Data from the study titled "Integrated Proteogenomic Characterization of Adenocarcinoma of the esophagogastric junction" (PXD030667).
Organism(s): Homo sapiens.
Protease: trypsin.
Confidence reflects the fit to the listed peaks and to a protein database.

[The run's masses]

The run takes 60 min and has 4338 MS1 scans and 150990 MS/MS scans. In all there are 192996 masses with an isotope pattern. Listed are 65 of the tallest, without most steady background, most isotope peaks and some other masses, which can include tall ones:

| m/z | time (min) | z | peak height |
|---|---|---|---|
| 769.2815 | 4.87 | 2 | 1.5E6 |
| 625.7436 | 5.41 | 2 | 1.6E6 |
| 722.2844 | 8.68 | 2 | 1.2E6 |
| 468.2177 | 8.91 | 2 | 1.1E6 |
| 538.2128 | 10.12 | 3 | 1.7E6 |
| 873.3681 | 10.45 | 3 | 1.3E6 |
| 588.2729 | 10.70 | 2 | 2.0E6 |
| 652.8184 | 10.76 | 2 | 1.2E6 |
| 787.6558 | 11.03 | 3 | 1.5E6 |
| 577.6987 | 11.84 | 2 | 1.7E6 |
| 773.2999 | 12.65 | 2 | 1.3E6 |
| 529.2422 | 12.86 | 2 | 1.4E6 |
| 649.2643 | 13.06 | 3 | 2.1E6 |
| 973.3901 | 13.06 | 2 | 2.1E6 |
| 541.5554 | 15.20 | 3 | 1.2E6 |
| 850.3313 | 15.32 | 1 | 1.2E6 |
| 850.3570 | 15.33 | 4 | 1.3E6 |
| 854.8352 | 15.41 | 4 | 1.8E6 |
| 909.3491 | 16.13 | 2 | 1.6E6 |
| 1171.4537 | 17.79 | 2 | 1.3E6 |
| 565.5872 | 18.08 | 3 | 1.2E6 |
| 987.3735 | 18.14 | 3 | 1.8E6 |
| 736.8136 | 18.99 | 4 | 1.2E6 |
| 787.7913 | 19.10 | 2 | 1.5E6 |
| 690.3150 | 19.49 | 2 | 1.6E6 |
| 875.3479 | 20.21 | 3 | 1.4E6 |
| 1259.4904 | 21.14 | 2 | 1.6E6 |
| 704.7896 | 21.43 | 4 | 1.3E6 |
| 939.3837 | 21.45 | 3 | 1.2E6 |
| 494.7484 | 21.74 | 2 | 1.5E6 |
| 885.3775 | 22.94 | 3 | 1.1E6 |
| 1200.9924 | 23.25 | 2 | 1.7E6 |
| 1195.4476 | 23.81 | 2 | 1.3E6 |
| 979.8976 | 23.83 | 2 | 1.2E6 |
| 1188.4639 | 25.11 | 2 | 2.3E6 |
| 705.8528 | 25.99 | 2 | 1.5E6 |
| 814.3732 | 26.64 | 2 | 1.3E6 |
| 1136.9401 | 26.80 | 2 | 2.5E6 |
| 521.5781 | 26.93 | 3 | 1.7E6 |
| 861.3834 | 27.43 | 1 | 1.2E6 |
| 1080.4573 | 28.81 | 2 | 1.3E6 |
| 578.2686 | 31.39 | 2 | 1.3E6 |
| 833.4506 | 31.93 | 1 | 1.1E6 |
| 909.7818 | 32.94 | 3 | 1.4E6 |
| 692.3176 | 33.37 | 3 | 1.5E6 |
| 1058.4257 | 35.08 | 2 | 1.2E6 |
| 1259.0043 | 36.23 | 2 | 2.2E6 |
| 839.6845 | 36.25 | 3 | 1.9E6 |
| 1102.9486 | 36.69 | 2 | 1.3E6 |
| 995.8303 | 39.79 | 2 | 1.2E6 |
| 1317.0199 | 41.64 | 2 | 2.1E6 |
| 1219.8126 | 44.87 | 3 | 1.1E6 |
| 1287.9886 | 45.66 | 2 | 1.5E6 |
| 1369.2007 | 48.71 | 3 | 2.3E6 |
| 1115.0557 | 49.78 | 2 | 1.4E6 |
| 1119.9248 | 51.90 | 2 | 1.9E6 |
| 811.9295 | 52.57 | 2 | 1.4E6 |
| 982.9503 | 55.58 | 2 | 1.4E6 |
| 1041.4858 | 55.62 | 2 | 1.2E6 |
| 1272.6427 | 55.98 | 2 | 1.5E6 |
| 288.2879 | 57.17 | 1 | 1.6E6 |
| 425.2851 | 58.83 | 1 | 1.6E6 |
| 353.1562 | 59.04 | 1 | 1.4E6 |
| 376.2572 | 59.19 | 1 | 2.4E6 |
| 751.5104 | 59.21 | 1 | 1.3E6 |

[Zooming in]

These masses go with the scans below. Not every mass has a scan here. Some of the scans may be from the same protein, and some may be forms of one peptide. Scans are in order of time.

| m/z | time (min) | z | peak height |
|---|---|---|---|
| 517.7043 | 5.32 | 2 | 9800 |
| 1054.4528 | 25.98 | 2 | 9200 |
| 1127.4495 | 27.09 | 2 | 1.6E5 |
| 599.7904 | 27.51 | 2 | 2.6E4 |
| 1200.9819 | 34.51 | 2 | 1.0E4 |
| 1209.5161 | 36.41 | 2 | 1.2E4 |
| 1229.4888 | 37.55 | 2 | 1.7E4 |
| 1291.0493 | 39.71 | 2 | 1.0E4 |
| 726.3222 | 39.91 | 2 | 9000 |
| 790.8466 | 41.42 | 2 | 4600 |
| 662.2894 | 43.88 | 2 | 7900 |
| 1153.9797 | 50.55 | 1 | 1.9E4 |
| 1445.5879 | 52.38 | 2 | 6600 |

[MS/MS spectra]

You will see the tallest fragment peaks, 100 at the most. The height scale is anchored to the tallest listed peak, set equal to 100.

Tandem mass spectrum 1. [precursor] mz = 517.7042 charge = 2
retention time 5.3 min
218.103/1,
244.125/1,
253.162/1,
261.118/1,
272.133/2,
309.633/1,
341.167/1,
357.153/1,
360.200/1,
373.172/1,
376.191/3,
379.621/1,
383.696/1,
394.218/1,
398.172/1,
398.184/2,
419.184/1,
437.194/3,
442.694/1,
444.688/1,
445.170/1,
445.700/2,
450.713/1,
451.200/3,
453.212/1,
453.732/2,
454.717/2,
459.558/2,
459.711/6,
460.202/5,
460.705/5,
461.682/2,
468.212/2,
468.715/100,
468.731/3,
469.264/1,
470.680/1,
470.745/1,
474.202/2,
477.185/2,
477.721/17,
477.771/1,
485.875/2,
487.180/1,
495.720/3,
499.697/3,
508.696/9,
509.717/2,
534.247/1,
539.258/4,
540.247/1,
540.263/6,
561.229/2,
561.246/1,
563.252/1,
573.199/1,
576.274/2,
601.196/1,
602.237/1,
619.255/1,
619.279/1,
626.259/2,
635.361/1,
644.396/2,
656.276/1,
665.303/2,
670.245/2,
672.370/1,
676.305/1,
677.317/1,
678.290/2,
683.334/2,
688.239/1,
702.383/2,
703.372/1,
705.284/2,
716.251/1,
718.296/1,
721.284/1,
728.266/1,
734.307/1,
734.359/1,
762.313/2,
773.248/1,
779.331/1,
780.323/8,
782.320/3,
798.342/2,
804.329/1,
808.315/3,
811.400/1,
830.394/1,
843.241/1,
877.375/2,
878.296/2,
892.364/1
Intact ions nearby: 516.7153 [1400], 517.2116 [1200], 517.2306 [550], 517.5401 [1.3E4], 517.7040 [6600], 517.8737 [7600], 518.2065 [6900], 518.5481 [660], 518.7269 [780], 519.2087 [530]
Matched peaks:
b2	272.13
b6-H3PO4++	309.63
y4	376.19
b4-H3PO4	398.17
precursor-H3PO4++	468.72
precursor-H2O++	508.70
y5	539.26
y6-H2O	688.24
b7-H3PO4	705.28
b8-H3PO4	762.31
y8-H3PO4	780.32
y8	878.30
Putative peptide: RDGS(ph)YGSGR (prob. 0.98)
Protein: Serine/arginine-rich splicing factor 4 (SRSF4, Q08170)

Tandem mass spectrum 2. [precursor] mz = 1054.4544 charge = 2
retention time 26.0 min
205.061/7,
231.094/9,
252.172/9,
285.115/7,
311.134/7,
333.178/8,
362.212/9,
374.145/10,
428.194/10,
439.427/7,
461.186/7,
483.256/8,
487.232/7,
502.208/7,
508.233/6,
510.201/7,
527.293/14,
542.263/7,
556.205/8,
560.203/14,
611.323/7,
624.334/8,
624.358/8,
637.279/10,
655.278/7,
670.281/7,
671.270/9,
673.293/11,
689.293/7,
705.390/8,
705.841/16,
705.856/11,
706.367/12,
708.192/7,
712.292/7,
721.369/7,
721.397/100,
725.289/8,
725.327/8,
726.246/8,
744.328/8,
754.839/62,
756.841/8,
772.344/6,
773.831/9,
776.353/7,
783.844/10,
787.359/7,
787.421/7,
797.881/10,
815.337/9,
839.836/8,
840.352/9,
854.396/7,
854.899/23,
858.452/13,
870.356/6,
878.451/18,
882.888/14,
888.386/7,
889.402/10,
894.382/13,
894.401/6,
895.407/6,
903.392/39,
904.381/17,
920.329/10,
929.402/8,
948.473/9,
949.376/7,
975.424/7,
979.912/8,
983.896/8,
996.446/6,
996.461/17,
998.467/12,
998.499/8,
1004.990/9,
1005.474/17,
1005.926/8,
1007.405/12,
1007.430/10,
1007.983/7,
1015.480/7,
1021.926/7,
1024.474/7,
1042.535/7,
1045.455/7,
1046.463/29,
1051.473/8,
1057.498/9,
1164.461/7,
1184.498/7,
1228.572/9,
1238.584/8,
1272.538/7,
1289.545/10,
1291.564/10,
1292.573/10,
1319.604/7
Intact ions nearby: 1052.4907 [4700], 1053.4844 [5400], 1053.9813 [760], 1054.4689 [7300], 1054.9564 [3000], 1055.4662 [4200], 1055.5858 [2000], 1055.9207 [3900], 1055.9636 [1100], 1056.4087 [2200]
Matched peaks:
b4-H2O	285.12
PC(cam)LG internal	428.19
y5	527.29
b6	560.20
y13-H2O++	637.28
b7-H2O	655.28
b7	673.29
y7	721.40
y18-H3PO4++	854.40
y8	888.39
y18-H2O++	894.40
y18++	903.39
b10	904.38
y10-H3PO4	948.47
y9	975.42
precursor-H3PO4++	1005.47
precursor-H2O++	1045.46
y10	1046.46
b15-H3PO4	1289.55
y13	1291.56
y13 13C	1292.57
Putative peptide: AGSSPC(cam)LGSSSAASS(ph)PPPPASR (prob. 0.95)
Protein: Helicase SRCAP (SRCAP, Q6ZRS2)

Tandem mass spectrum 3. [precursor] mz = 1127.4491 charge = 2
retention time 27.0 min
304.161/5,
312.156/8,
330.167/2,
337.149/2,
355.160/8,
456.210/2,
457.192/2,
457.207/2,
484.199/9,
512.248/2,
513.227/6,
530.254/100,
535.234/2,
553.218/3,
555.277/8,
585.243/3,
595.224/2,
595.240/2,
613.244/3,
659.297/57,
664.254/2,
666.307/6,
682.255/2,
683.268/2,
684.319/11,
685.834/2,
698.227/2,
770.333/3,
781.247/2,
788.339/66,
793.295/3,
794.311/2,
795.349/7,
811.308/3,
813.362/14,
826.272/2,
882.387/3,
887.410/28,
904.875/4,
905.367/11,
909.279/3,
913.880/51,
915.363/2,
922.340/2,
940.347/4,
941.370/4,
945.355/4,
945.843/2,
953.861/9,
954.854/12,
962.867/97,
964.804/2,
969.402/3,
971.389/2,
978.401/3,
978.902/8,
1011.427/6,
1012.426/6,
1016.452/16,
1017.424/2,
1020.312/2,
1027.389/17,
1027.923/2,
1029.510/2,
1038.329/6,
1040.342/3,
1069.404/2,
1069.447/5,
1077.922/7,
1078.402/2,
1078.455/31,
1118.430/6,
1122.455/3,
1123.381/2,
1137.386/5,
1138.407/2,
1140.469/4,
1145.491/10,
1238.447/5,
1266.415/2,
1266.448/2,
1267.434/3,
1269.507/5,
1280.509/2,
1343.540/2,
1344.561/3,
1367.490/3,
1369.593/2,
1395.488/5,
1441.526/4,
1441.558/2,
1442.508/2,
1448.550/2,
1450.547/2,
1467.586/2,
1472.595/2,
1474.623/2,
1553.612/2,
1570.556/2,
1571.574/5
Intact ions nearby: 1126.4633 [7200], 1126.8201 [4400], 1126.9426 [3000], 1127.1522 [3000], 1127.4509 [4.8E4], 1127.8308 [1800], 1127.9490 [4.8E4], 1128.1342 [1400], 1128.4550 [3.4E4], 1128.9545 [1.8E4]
Matched peaks:
y2	304.16
b3-H2O	312.16
b3	330.17
EPQ-H2O internal	337.15
EPQ internal	355.16
TEPQ internal	456.21
y4-H2O	512.25
y4-NH3	513.23
y4	530.25
b5	555.28
y5	659.30
b6-H2O	666.31
b6	684.32
y6-H2O	770.33
y6	788.34
b7-H2O	795.35
b7	813.36
b8-H3PO4	882.39
y7	887.41
y15-H3PO4++	913.88
y15-H2O++	953.86
y15++	962.87
y16-H3PO4++	978.40
b9-H3PO4	1011.43
b9-H3PO4 13C	1012.43
y8	1016.45
y16++	1027.39
y17-NH3++	1069.40
y17++	1077.92
precursor-H3PO4++	1078.46
precursor-H2O++	1118.43
b10-H3PO4	1140.47
y9	1145.49
b10	1238.45
b11-H3PO4	1269.51
y11-H3PO4	1343.54
b11	1367.49
y11	1441.53
b12-H2O	1448.55
y12-H3PO4	1472.60
Putative peptide: VTEPQEES(ph)EEEVEEPEER (prob. 0.99)
Protein: Ras GTPase-activating protein-binding protein 1 (G3BP1, Q13283)

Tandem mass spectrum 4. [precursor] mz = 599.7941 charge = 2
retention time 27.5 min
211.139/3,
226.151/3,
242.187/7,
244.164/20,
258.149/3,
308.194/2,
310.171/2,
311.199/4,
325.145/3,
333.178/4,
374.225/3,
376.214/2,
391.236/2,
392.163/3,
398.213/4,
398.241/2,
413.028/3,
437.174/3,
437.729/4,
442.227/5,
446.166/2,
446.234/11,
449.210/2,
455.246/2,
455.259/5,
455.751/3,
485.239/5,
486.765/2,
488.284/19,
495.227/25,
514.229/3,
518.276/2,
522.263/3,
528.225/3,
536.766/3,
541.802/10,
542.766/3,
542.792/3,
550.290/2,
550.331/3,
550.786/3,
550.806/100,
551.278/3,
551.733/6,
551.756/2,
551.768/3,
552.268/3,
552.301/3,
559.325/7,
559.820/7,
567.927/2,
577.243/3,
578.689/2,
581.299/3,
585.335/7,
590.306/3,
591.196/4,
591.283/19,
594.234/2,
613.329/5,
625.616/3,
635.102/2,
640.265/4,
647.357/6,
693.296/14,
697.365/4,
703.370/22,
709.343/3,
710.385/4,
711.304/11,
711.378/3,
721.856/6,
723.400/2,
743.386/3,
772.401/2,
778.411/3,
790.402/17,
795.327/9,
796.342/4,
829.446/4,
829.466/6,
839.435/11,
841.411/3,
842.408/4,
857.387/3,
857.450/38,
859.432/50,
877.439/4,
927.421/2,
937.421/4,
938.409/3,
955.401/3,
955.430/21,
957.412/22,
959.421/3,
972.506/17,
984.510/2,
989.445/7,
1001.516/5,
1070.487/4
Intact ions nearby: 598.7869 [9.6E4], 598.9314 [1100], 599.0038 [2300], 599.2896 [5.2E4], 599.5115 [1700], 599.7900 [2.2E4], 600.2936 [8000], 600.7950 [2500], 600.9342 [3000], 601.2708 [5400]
Matched peaks:
b2	242.19
y2	244.16
y3	391.24
b3-NH3	392.16
b4-H3PO4	398.24
b5-H3PO4	455.26
y10-H3PO4++	486.77
y4	488.28
precursor-H3PO4++	550.81
y5	559.33
precursor-NH3++	591.28
b7-H3PO4	613.33
b6	640.27
b7-H2O	693.30
y7	703.37
b8-H3PO4	710.39
b7	711.30
y8-H2O	772.40
y8	790.40
b9-H3PO4	857.45
y9-H3PO4	859.43
b9-H2O	937.42
b9-NH3	938.41
b9	955.43
y9	957.41
y10-H3PO4	972.51
y10	1070.49
Putative peptide: KIS(ph)SGSAPFPK (prob. 0.90); or KISS(ph)GSAPFPK (prob. 0.05)
The peaks do not settle the modification site.
Protein: Protein sprouty homolog 3 (SPRY3, O43610)

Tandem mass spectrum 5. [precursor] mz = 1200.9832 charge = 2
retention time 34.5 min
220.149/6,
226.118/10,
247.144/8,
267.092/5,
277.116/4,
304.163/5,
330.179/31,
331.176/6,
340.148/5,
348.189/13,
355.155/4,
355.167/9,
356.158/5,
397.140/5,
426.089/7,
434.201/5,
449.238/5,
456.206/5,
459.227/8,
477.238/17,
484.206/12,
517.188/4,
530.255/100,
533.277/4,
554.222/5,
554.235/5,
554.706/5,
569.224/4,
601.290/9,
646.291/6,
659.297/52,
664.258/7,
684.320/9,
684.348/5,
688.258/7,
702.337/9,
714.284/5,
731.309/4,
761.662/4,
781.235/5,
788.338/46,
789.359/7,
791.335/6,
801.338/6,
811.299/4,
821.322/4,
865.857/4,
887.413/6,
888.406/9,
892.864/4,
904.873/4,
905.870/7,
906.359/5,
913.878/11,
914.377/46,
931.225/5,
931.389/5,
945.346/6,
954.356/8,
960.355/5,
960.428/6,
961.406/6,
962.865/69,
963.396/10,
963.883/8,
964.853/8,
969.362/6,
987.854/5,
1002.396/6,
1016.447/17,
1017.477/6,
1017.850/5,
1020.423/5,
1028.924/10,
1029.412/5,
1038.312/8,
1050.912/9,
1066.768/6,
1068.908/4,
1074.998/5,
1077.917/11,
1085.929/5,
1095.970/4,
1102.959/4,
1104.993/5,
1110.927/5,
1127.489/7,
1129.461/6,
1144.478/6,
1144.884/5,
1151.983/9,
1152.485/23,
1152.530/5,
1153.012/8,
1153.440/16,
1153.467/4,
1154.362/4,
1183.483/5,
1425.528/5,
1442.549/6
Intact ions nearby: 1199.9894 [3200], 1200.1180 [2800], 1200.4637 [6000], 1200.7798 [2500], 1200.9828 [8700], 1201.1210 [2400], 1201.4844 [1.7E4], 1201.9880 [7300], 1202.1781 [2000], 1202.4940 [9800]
Relative to scan 3, this peptide measures about 147.07 Da heavier. Recurring here: that scan's y2, y4, y5, y6, y7, y8, y15++ and y17++. Shifted by that mass: that scan's b3 to 477.24 (b4 here), b5 to 702.34 (b6 here), b7 to 960.43 (b8 here).
Matched peaks:
PQ internal	226.12
b2	247.14
y2	304.16
b3-H2O	330.18
b3	348.19
EES(ph) internal	426.09
a4	449.24
TEPQ internal	456.21
b4-H2O	459.23
b4	477.24
EPQE internal	484.21
y4	530.26
y5	659.30
b6	702.34
y6	788.34
y13-H3PO4++	801.34
y7	887.41
y15-H3PO4++	913.88
y15-NH3++	954.36
b8	960.43
y15++	962.87
y8	1016.45
y17-H3PO4++	1028.92
y17-H2O++	1068.91
y17++	1077.92
y9-H2O	1127.49
precursor-H3PO4++	1151.98
precursor-H3PO4++ 13C	1152.49
Putative peptide: FVTEPQEES(ph)EEEVEEPEER (prob. 0.99)
Protein: Ras GTPase-activating protein-binding protein 1 (G3BP1, Q13283)

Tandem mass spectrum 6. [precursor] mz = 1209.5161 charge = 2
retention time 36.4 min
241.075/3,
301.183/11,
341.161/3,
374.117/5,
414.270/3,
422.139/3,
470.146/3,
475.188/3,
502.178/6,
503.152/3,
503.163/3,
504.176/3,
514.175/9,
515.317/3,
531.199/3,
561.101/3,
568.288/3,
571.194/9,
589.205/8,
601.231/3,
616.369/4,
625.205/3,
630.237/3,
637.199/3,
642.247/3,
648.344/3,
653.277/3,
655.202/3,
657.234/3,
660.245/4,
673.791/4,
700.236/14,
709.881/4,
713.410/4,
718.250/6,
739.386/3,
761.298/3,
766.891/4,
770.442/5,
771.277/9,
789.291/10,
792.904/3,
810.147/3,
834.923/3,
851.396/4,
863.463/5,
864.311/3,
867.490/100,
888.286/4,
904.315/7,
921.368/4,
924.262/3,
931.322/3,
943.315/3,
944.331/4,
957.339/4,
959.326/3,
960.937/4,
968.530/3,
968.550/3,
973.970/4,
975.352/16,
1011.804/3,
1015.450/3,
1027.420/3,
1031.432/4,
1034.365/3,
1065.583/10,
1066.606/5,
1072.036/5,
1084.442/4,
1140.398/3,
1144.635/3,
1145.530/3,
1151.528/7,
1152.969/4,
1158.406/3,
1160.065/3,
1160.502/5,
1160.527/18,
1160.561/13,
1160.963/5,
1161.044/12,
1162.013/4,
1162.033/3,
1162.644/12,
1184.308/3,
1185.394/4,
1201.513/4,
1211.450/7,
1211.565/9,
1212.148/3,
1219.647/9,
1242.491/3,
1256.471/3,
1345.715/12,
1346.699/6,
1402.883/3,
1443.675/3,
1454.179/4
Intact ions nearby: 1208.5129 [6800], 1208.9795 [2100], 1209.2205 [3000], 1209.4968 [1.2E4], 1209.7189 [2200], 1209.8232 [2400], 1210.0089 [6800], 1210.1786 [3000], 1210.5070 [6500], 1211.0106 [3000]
Matched peaks:
y3	301.18
b3	374.12
y4	414.27
b4	502.18
y5	515.32
b5-H2O	571.19
b5	589.21
y6	616.37
b6-H2O	700.24
y7	713.41
b6	718.25
y8	770.44
b7-H2O	771.28
b7	789.29
y9	867.49
b8	904.32
b9-H2O	957.34
y10	968.55
y21-H3PO4++	973.97
b9	975.35
y11	1065.58
y12-H2O	1144.64
b12-H3PO4	1158.41
precursor-H3PO4++	1160.53
y12	1162.64
y13	1219.65
y15-H3PO4	1345.72
y15	1443.68
Putative peptide: DEEQSEADAGS(ph)GPPTPGPTTLGPK (prob. 0.99)
Protein: Helicase SRCAP (SRCAP, Q6ZRS2)

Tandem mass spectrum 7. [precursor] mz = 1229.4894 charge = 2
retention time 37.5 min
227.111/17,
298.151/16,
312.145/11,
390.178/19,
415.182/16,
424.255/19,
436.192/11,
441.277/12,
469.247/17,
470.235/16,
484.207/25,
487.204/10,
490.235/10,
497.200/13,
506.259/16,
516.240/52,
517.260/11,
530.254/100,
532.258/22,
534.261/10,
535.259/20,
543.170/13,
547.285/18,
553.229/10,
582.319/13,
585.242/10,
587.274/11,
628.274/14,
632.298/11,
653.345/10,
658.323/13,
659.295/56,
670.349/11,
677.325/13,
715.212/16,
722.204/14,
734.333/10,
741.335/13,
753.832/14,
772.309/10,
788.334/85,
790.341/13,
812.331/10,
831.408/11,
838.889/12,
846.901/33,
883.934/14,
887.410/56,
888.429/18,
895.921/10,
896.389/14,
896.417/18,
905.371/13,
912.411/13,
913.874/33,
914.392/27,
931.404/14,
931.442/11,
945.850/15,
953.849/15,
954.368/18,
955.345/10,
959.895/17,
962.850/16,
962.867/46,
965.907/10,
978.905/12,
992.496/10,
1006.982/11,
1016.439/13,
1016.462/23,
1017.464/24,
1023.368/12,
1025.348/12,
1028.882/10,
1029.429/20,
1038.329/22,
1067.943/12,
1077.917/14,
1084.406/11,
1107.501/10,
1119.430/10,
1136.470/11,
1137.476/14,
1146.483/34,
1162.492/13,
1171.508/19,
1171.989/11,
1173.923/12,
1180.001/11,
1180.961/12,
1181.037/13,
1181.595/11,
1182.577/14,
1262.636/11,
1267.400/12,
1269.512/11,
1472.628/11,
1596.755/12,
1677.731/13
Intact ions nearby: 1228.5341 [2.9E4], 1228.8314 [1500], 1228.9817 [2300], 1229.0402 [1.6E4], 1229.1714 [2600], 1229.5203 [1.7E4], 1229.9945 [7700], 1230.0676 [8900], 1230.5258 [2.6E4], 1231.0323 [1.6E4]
Compared with scan 5, the neutral mass is about 57.01 Da heavier. Recurring here: that scan's y4, y5, y6, y7, y8, y15++ and y17++. Moved by the same mass: that scan's b4 to 534.26 (b5 here).
Matched peaks:
EPQE internal	484.21
EEEV internal	487.20
a5	506.26
b5-H2O	516.24
y4	530.25
b5	534.26
y5	659.30
y6	788.33
y7	887.41
y15-H3PO4++	913.87
y15-H2O++	953.85
y15-NH3++	954.37
y15++	962.87
y8	1016.46
b9	1017.46
y17++	1077.92
y12-H3PO4	1472.63
Putative peptide: GFVTEPQEES(ph)EEEVEEPEER (prob. 0.90)
Protein: Ras GTPase-activating protein-binding protein 1 (G3BP1, Q13283)

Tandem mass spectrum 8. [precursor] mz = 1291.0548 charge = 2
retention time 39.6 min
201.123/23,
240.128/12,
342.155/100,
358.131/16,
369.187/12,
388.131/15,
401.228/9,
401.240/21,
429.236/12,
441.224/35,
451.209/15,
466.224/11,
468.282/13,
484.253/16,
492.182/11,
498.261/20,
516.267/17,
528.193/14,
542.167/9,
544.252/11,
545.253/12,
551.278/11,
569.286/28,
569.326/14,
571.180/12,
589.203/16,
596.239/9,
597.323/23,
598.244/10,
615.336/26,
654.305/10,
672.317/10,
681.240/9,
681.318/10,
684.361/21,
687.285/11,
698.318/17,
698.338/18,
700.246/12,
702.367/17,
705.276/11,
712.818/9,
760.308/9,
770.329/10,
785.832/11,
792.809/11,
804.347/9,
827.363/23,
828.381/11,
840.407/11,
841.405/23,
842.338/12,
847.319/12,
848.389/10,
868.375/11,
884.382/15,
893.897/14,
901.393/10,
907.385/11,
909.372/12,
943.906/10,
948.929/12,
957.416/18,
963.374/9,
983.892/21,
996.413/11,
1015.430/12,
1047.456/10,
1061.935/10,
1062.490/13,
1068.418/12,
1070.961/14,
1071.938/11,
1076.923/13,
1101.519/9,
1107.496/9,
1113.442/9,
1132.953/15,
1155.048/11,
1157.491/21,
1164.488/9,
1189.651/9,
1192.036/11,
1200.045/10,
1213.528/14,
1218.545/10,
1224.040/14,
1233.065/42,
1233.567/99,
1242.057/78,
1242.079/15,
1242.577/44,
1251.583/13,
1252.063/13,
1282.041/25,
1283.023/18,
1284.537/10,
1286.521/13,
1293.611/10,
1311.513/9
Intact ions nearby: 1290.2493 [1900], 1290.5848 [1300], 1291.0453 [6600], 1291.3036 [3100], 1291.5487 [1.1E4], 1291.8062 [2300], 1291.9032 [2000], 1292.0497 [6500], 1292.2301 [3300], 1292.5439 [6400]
Matched peaks:
b2	201.12
y2	342.16
a4	401.24
b4	429.24
y3	441.22
b5-H2O	498.26
b5	516.27
y4	569.29
b6-H2O	597.32
b6	615.34
b7-H2O	684.36
y5	698.32
b7	702.37
b13++	712.82
b15-H2O++	804.35
y6	827.36
y16++	983.89
b19-H2O++	1061.94
y18-NH3++	1068.42
b19++	1070.96
y19-NH3++	1132.95
y9	1157.49
b21++	1213.53
precursor-H3PO4++	1242.08
precursor-H3PO4++ 13C	1242.58
precursor-H2O++	1282.04
y10	1286.52
Putative peptide: SLVESVSSS(ph)PNKESNEEEQVWH (prob. 0.60); or SLVESVSS(ph)SPNKESNEEEQVWH (prob. 0.35); or SLVESVS(ph)SSPNKESNEEEQVWH (prob. 0.05)
The peaks do not settle the modification site.
Protein: Inorganic pyrophosphatase 2, mitochondrial (PPA2, Q9H2U2)

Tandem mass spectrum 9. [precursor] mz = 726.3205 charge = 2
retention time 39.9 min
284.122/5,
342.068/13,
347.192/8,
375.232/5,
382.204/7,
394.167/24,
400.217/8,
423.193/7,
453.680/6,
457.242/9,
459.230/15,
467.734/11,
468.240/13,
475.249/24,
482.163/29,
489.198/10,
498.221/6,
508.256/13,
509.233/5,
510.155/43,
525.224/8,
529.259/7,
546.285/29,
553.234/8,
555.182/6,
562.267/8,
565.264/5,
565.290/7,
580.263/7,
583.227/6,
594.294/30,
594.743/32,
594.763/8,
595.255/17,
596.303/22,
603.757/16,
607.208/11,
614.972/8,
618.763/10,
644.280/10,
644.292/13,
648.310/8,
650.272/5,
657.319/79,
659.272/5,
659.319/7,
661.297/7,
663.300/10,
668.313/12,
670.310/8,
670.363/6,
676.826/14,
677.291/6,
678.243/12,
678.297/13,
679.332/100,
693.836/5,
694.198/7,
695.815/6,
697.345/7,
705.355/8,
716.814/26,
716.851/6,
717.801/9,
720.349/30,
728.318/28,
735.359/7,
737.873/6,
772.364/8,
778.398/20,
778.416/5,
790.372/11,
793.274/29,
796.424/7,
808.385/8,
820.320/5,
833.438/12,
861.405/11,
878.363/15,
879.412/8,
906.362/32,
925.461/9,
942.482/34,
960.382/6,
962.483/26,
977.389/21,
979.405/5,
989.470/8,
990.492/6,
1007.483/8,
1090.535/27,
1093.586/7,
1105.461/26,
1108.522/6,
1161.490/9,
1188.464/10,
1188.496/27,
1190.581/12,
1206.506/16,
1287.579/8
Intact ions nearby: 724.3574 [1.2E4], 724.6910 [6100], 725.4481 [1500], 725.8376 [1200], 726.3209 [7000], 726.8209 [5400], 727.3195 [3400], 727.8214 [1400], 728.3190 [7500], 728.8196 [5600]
Matched peaks:
PAD internal	284.12
b3	342.07
y3	347.19
AQTV internal	400.22
y4-H2O	457.24
PADIA internal	468.24
y4	475.25
a5	482.16
b6-H3PO4	509.23
b5	510.16
y5-NH3	529.26
y5	546.29
b7-H3PO4	580.26
PADIAQ internal	596.30
b6	607.21
b7	678.24
precursor-NH3++	717.80
b8	793.27
b9-H3PO4	808.39
a9	878.36
b10-H3PO4	879.41
b9	906.36
y9-NH3	925.46
y9	942.48
b10	977.39
b11-H3PO4	1007.48
b11	1105.46
b12-H3PO4	1108.52
b12-H2O	1188.50
b12	1206.51
b13-H2O	1287.58
Putative peptide: SSS(ph)PAPADIAQTVQ (prob. 0.50); or S(ph)SSPAPADIAQTVQ (prob. 0.40); or SS(ph)SPAPADIAQTVQ (prob. 0.10)
The peaks do not settle the modification site.
Protein: Ras GTPase-activating protein-binding protein 1 (G3BP1, Q13283)

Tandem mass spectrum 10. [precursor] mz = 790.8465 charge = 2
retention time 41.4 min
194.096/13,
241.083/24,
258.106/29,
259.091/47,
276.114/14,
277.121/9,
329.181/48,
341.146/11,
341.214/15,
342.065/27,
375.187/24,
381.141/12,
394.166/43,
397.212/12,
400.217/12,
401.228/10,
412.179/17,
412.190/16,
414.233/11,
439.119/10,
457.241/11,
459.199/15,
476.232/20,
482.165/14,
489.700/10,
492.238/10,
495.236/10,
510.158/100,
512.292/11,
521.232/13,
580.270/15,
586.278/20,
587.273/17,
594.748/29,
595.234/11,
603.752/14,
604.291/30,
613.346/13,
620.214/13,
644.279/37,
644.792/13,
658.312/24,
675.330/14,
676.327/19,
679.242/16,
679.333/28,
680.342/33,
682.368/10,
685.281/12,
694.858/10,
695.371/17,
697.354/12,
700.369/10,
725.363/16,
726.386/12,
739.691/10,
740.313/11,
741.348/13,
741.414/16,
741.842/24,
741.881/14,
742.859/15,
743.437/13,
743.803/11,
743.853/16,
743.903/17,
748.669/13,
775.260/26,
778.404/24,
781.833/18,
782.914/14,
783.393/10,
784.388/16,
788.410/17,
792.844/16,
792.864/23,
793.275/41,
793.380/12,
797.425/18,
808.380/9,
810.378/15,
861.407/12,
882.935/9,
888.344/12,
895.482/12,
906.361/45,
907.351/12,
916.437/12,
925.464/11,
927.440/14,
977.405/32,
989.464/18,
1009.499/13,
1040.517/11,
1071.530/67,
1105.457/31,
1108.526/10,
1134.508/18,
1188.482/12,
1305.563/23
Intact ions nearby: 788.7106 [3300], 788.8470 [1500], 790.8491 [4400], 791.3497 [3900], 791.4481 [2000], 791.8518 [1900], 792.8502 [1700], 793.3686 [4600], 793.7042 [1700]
Matched peaks:
y2-H2O	258.11
y2-NH3	259.09
y2	276.11
QTV internal	329.18
b4-H3PO4	341.15
b3	342.07
y3	375.19
AQTV internal	400.22
b5-H3PO4	412.18
IAQT internal	414.23
b4	439.12
QTVQ internal	457.24
y4-NH3	459.20
y4	476.23
a5	482.17
b5	510.16
b7-H3PO4	580.27
y5-H2O	586.28
y5-NH3	587.27
y5	604.29
y6-NH3	658.31
y6	675.33
b8-H2O	775.26
precursor-H2O++	781.83
y7	788.41
b8	793.28
b9-H3PO4	808.38
b9-H2O	888.34
b9	906.36
b10	977.41
y10	1071.53
b11	1105.46
b12-H3PO4	1108.53
b12-H2O	1188.48
b13	1305.56
Putative peptide: SSS(ph)PAPADIAQTVQE (prob. 0.75); or SS(ph)SPAPADIAQTVQE (prob. 0.15); or S(ph)SSPAPADIAQTVQE (prob. 0.10)
The peaks do not settle the modification site.
Protein: Ras GTPase-activating protein-binding protein 1 (G3BP1, Q13283)

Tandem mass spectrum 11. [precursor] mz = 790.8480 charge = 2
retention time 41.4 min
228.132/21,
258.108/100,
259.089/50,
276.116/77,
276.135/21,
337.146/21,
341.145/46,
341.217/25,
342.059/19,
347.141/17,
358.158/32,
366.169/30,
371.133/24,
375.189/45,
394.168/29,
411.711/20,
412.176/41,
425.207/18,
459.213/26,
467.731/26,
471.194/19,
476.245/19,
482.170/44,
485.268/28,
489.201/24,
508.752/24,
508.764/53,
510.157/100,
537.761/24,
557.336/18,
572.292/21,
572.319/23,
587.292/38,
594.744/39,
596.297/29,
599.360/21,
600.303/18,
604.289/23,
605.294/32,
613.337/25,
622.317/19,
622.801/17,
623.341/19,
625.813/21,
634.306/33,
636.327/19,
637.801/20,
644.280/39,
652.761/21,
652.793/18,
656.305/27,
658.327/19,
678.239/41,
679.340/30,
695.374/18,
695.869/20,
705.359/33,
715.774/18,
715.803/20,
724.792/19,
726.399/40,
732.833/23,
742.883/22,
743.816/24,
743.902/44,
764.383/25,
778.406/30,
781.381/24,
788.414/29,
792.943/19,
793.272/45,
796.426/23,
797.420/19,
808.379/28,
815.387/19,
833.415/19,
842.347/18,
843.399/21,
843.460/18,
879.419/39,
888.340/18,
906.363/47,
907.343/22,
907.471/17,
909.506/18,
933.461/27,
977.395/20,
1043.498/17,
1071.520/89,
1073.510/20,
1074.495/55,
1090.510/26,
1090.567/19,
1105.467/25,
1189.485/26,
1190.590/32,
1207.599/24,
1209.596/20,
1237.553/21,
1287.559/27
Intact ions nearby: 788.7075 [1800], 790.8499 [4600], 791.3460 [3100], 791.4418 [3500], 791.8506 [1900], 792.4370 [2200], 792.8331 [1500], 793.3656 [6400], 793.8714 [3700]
Matched peaks:
y2-H2O	258.11
y2-NH3	259.09
y2	276.12
b4-H3PO4	341.15
y3-NH3	358.16
y3	375.19
b5-H3PO4	412.18
y4-NH3	459.21
b5	510.16
PADIAQ internal	596.30
y5	604.29
b7	678.24
y7	788.41
b8	793.27
b9-H3PO4	808.38
b10-H3PO4	879.42
b9-H2O	888.34
b9	906.36
b10	977.40
y10	1071.52
b11	1105.47
b12-NH3	1189.49
b13-H3PO4	1207.60
b13-H2O	1287.56
Putative peptide: SSS(ph)PAPADIAQTVQE (prob. 0.65); or S(ph)SSPAPADIAQTVQE (prob. 0.20); or SS(ph)SPAPADIAQTVQE (prob. 0.15)
The peaks do not settle the modification site.
Protein: Ras GTPase-activating protein-binding protein 1 (G3BP1, Q13283)

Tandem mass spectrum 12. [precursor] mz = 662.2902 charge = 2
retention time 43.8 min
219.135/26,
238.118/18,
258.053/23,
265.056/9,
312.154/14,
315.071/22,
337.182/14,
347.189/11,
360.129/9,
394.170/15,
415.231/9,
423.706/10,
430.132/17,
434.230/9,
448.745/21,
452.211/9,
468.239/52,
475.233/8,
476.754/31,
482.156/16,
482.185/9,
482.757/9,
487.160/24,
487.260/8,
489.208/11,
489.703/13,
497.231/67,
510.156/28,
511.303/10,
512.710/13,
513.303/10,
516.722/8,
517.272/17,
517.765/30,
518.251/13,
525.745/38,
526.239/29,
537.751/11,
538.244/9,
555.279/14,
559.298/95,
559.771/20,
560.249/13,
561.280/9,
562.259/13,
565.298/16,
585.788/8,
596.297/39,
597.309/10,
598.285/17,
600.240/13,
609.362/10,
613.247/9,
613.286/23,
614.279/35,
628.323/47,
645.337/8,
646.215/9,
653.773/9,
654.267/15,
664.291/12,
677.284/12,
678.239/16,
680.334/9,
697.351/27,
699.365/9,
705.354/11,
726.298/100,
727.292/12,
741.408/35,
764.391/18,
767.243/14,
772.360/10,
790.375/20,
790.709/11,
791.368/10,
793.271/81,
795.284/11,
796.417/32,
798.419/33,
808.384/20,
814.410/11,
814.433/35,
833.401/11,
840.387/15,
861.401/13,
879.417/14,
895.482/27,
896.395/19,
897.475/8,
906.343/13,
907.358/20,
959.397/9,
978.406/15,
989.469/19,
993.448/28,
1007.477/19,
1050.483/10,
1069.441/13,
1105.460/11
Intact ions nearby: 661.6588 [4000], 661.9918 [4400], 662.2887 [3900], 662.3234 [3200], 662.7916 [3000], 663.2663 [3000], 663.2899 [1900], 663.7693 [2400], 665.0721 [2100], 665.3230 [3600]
Matched peaks:
y2	219.14
y3	347.19
b5	510.16
y5-H2O	513.30
y6-H2O	628.32
precursor-NH3++	653.77
b7	678.24
y7-H2O	699.37
b8	793.27
y8-H2O	796.42
b9-H3PO4	808.38
y8	814.43
b10-H3PO4	879.42
b9	906.34
b10-H2O	959.40
b11-H3PO4	1007.48
b11	1105.46
Putative peptide: SSS(ph)PAPADIAQTV (prob. 0.65); or SS(ph)SPAPADIAQTV (prob. 0.15); or S(ph)SSPAPADIAQTV (prob. 0.15)
The peaks do not settle the modification site.
Protein: Ras GTPase-activating protein-binding protein 1 (G3BP1, Q13283)

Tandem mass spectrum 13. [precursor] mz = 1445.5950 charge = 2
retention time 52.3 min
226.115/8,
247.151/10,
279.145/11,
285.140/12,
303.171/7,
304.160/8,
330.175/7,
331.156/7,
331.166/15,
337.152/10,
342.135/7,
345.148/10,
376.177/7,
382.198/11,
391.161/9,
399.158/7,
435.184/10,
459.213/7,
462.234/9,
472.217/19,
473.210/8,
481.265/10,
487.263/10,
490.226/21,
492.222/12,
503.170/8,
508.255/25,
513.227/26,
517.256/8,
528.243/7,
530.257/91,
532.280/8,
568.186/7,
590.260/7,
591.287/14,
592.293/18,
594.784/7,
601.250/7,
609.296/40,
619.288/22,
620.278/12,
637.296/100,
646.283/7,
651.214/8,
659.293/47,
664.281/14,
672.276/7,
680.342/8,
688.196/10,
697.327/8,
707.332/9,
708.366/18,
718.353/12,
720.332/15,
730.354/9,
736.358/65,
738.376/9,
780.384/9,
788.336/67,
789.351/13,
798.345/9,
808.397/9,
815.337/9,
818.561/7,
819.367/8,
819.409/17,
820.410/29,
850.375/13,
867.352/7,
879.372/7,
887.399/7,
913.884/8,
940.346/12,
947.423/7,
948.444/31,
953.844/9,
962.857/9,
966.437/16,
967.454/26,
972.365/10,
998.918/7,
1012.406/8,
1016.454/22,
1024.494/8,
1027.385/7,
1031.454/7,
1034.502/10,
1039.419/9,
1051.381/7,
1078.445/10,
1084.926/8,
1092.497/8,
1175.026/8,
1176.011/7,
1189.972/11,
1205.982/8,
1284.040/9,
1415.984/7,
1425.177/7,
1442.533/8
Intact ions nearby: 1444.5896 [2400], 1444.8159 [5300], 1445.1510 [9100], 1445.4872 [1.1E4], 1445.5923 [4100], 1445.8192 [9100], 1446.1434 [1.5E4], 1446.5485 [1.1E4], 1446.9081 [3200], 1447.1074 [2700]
Against scan 7, the neutral mass is about 432.21 Da heavier. Shared peaks include scan 7's y4, y5, y6, y7, y8 and y15++.
Matched peaks:
PQ internal	226.12
y2	304.16
b3	376.18
a5	462.23
b5-H2O	472.22
b5	490.23
y4-NH3	513.23
y4	530.26
a6	609.30
b6-H2O	619.29
b6	637.30
y5	659.29
a7	708.37
b7-H2O	718.35
b7	736.36
y6	788.34
b8-H2O	819.41
y7	887.40
y15-H3PO4++	913.88
b9-H2O	948.44
y15-H2O++	953.84
y15++	962.86
b9	966.44
y8	1016.45
y16++	1027.39
y18-H3PO4++	1078.45
Putative peptide: EVFGGFVTEPQEES(ph)EEEVEEPEER (prob. 0.90)
Protein: Ras GTPase-activating protein-binding protein 1 (G3BP1, Q13283)

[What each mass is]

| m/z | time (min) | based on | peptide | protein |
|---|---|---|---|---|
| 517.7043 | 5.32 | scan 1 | RDGS(ph)YGSGR | SRSF4 |
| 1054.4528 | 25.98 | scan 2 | AGSSPC(cam)LGSSSAASS(ph)PPPPASR | SRCAP |
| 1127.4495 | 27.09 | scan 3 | VTEPQEES(ph)EEEVEEPEER | G3BP1 |
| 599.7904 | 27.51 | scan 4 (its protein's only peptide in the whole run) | KIS(ph)SGSAPFPK (site uncertain) | SPRY3 (rests on one peptide) |
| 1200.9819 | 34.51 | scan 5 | FVTEPQEES(ph)EEEVEEPEER | G3BP1 |
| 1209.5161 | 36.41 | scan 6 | DEEQSEADAGS(ph)GPPTPGPTTLGPK | SRCAP |
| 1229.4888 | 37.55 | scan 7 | GFVTEPQEES(ph)EEEVEEPEER | G3BP1 |
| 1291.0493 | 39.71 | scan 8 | SLVESVSSS(ph)PNKESNEEEQVWH (site uncertain) | PPA2 |
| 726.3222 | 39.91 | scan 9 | SSS(ph)PAPADIAQTVQ (site uncertain) | G3BP1 |
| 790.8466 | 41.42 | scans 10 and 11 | SSS(ph)PAPADIAQTVQE (site uncertain) | G3BP1 |
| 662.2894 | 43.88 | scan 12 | SSS(ph)PAPADIAQTV (site uncertain) | G3BP1 |
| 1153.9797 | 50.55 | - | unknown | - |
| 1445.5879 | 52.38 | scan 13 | EVFGGFVTEPQEES(ph)EEEVEEPEER | G3BP1 |

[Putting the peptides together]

- Scans 2 and 6: 2 peptides of Helicase SRCAP (SRCAP, Q6ZRS2). These scans cover residues 260-281 and 558-581 of its 3230 residues.
- Scans 3, 5, 7, 9, 10, 11, 12 and 13: 7 peptides of Ras GTPase-activating protein-binding protein 1 (G3BP1, Q13283). These scans cover residues 136-159 and 230-244 of its 466 residues.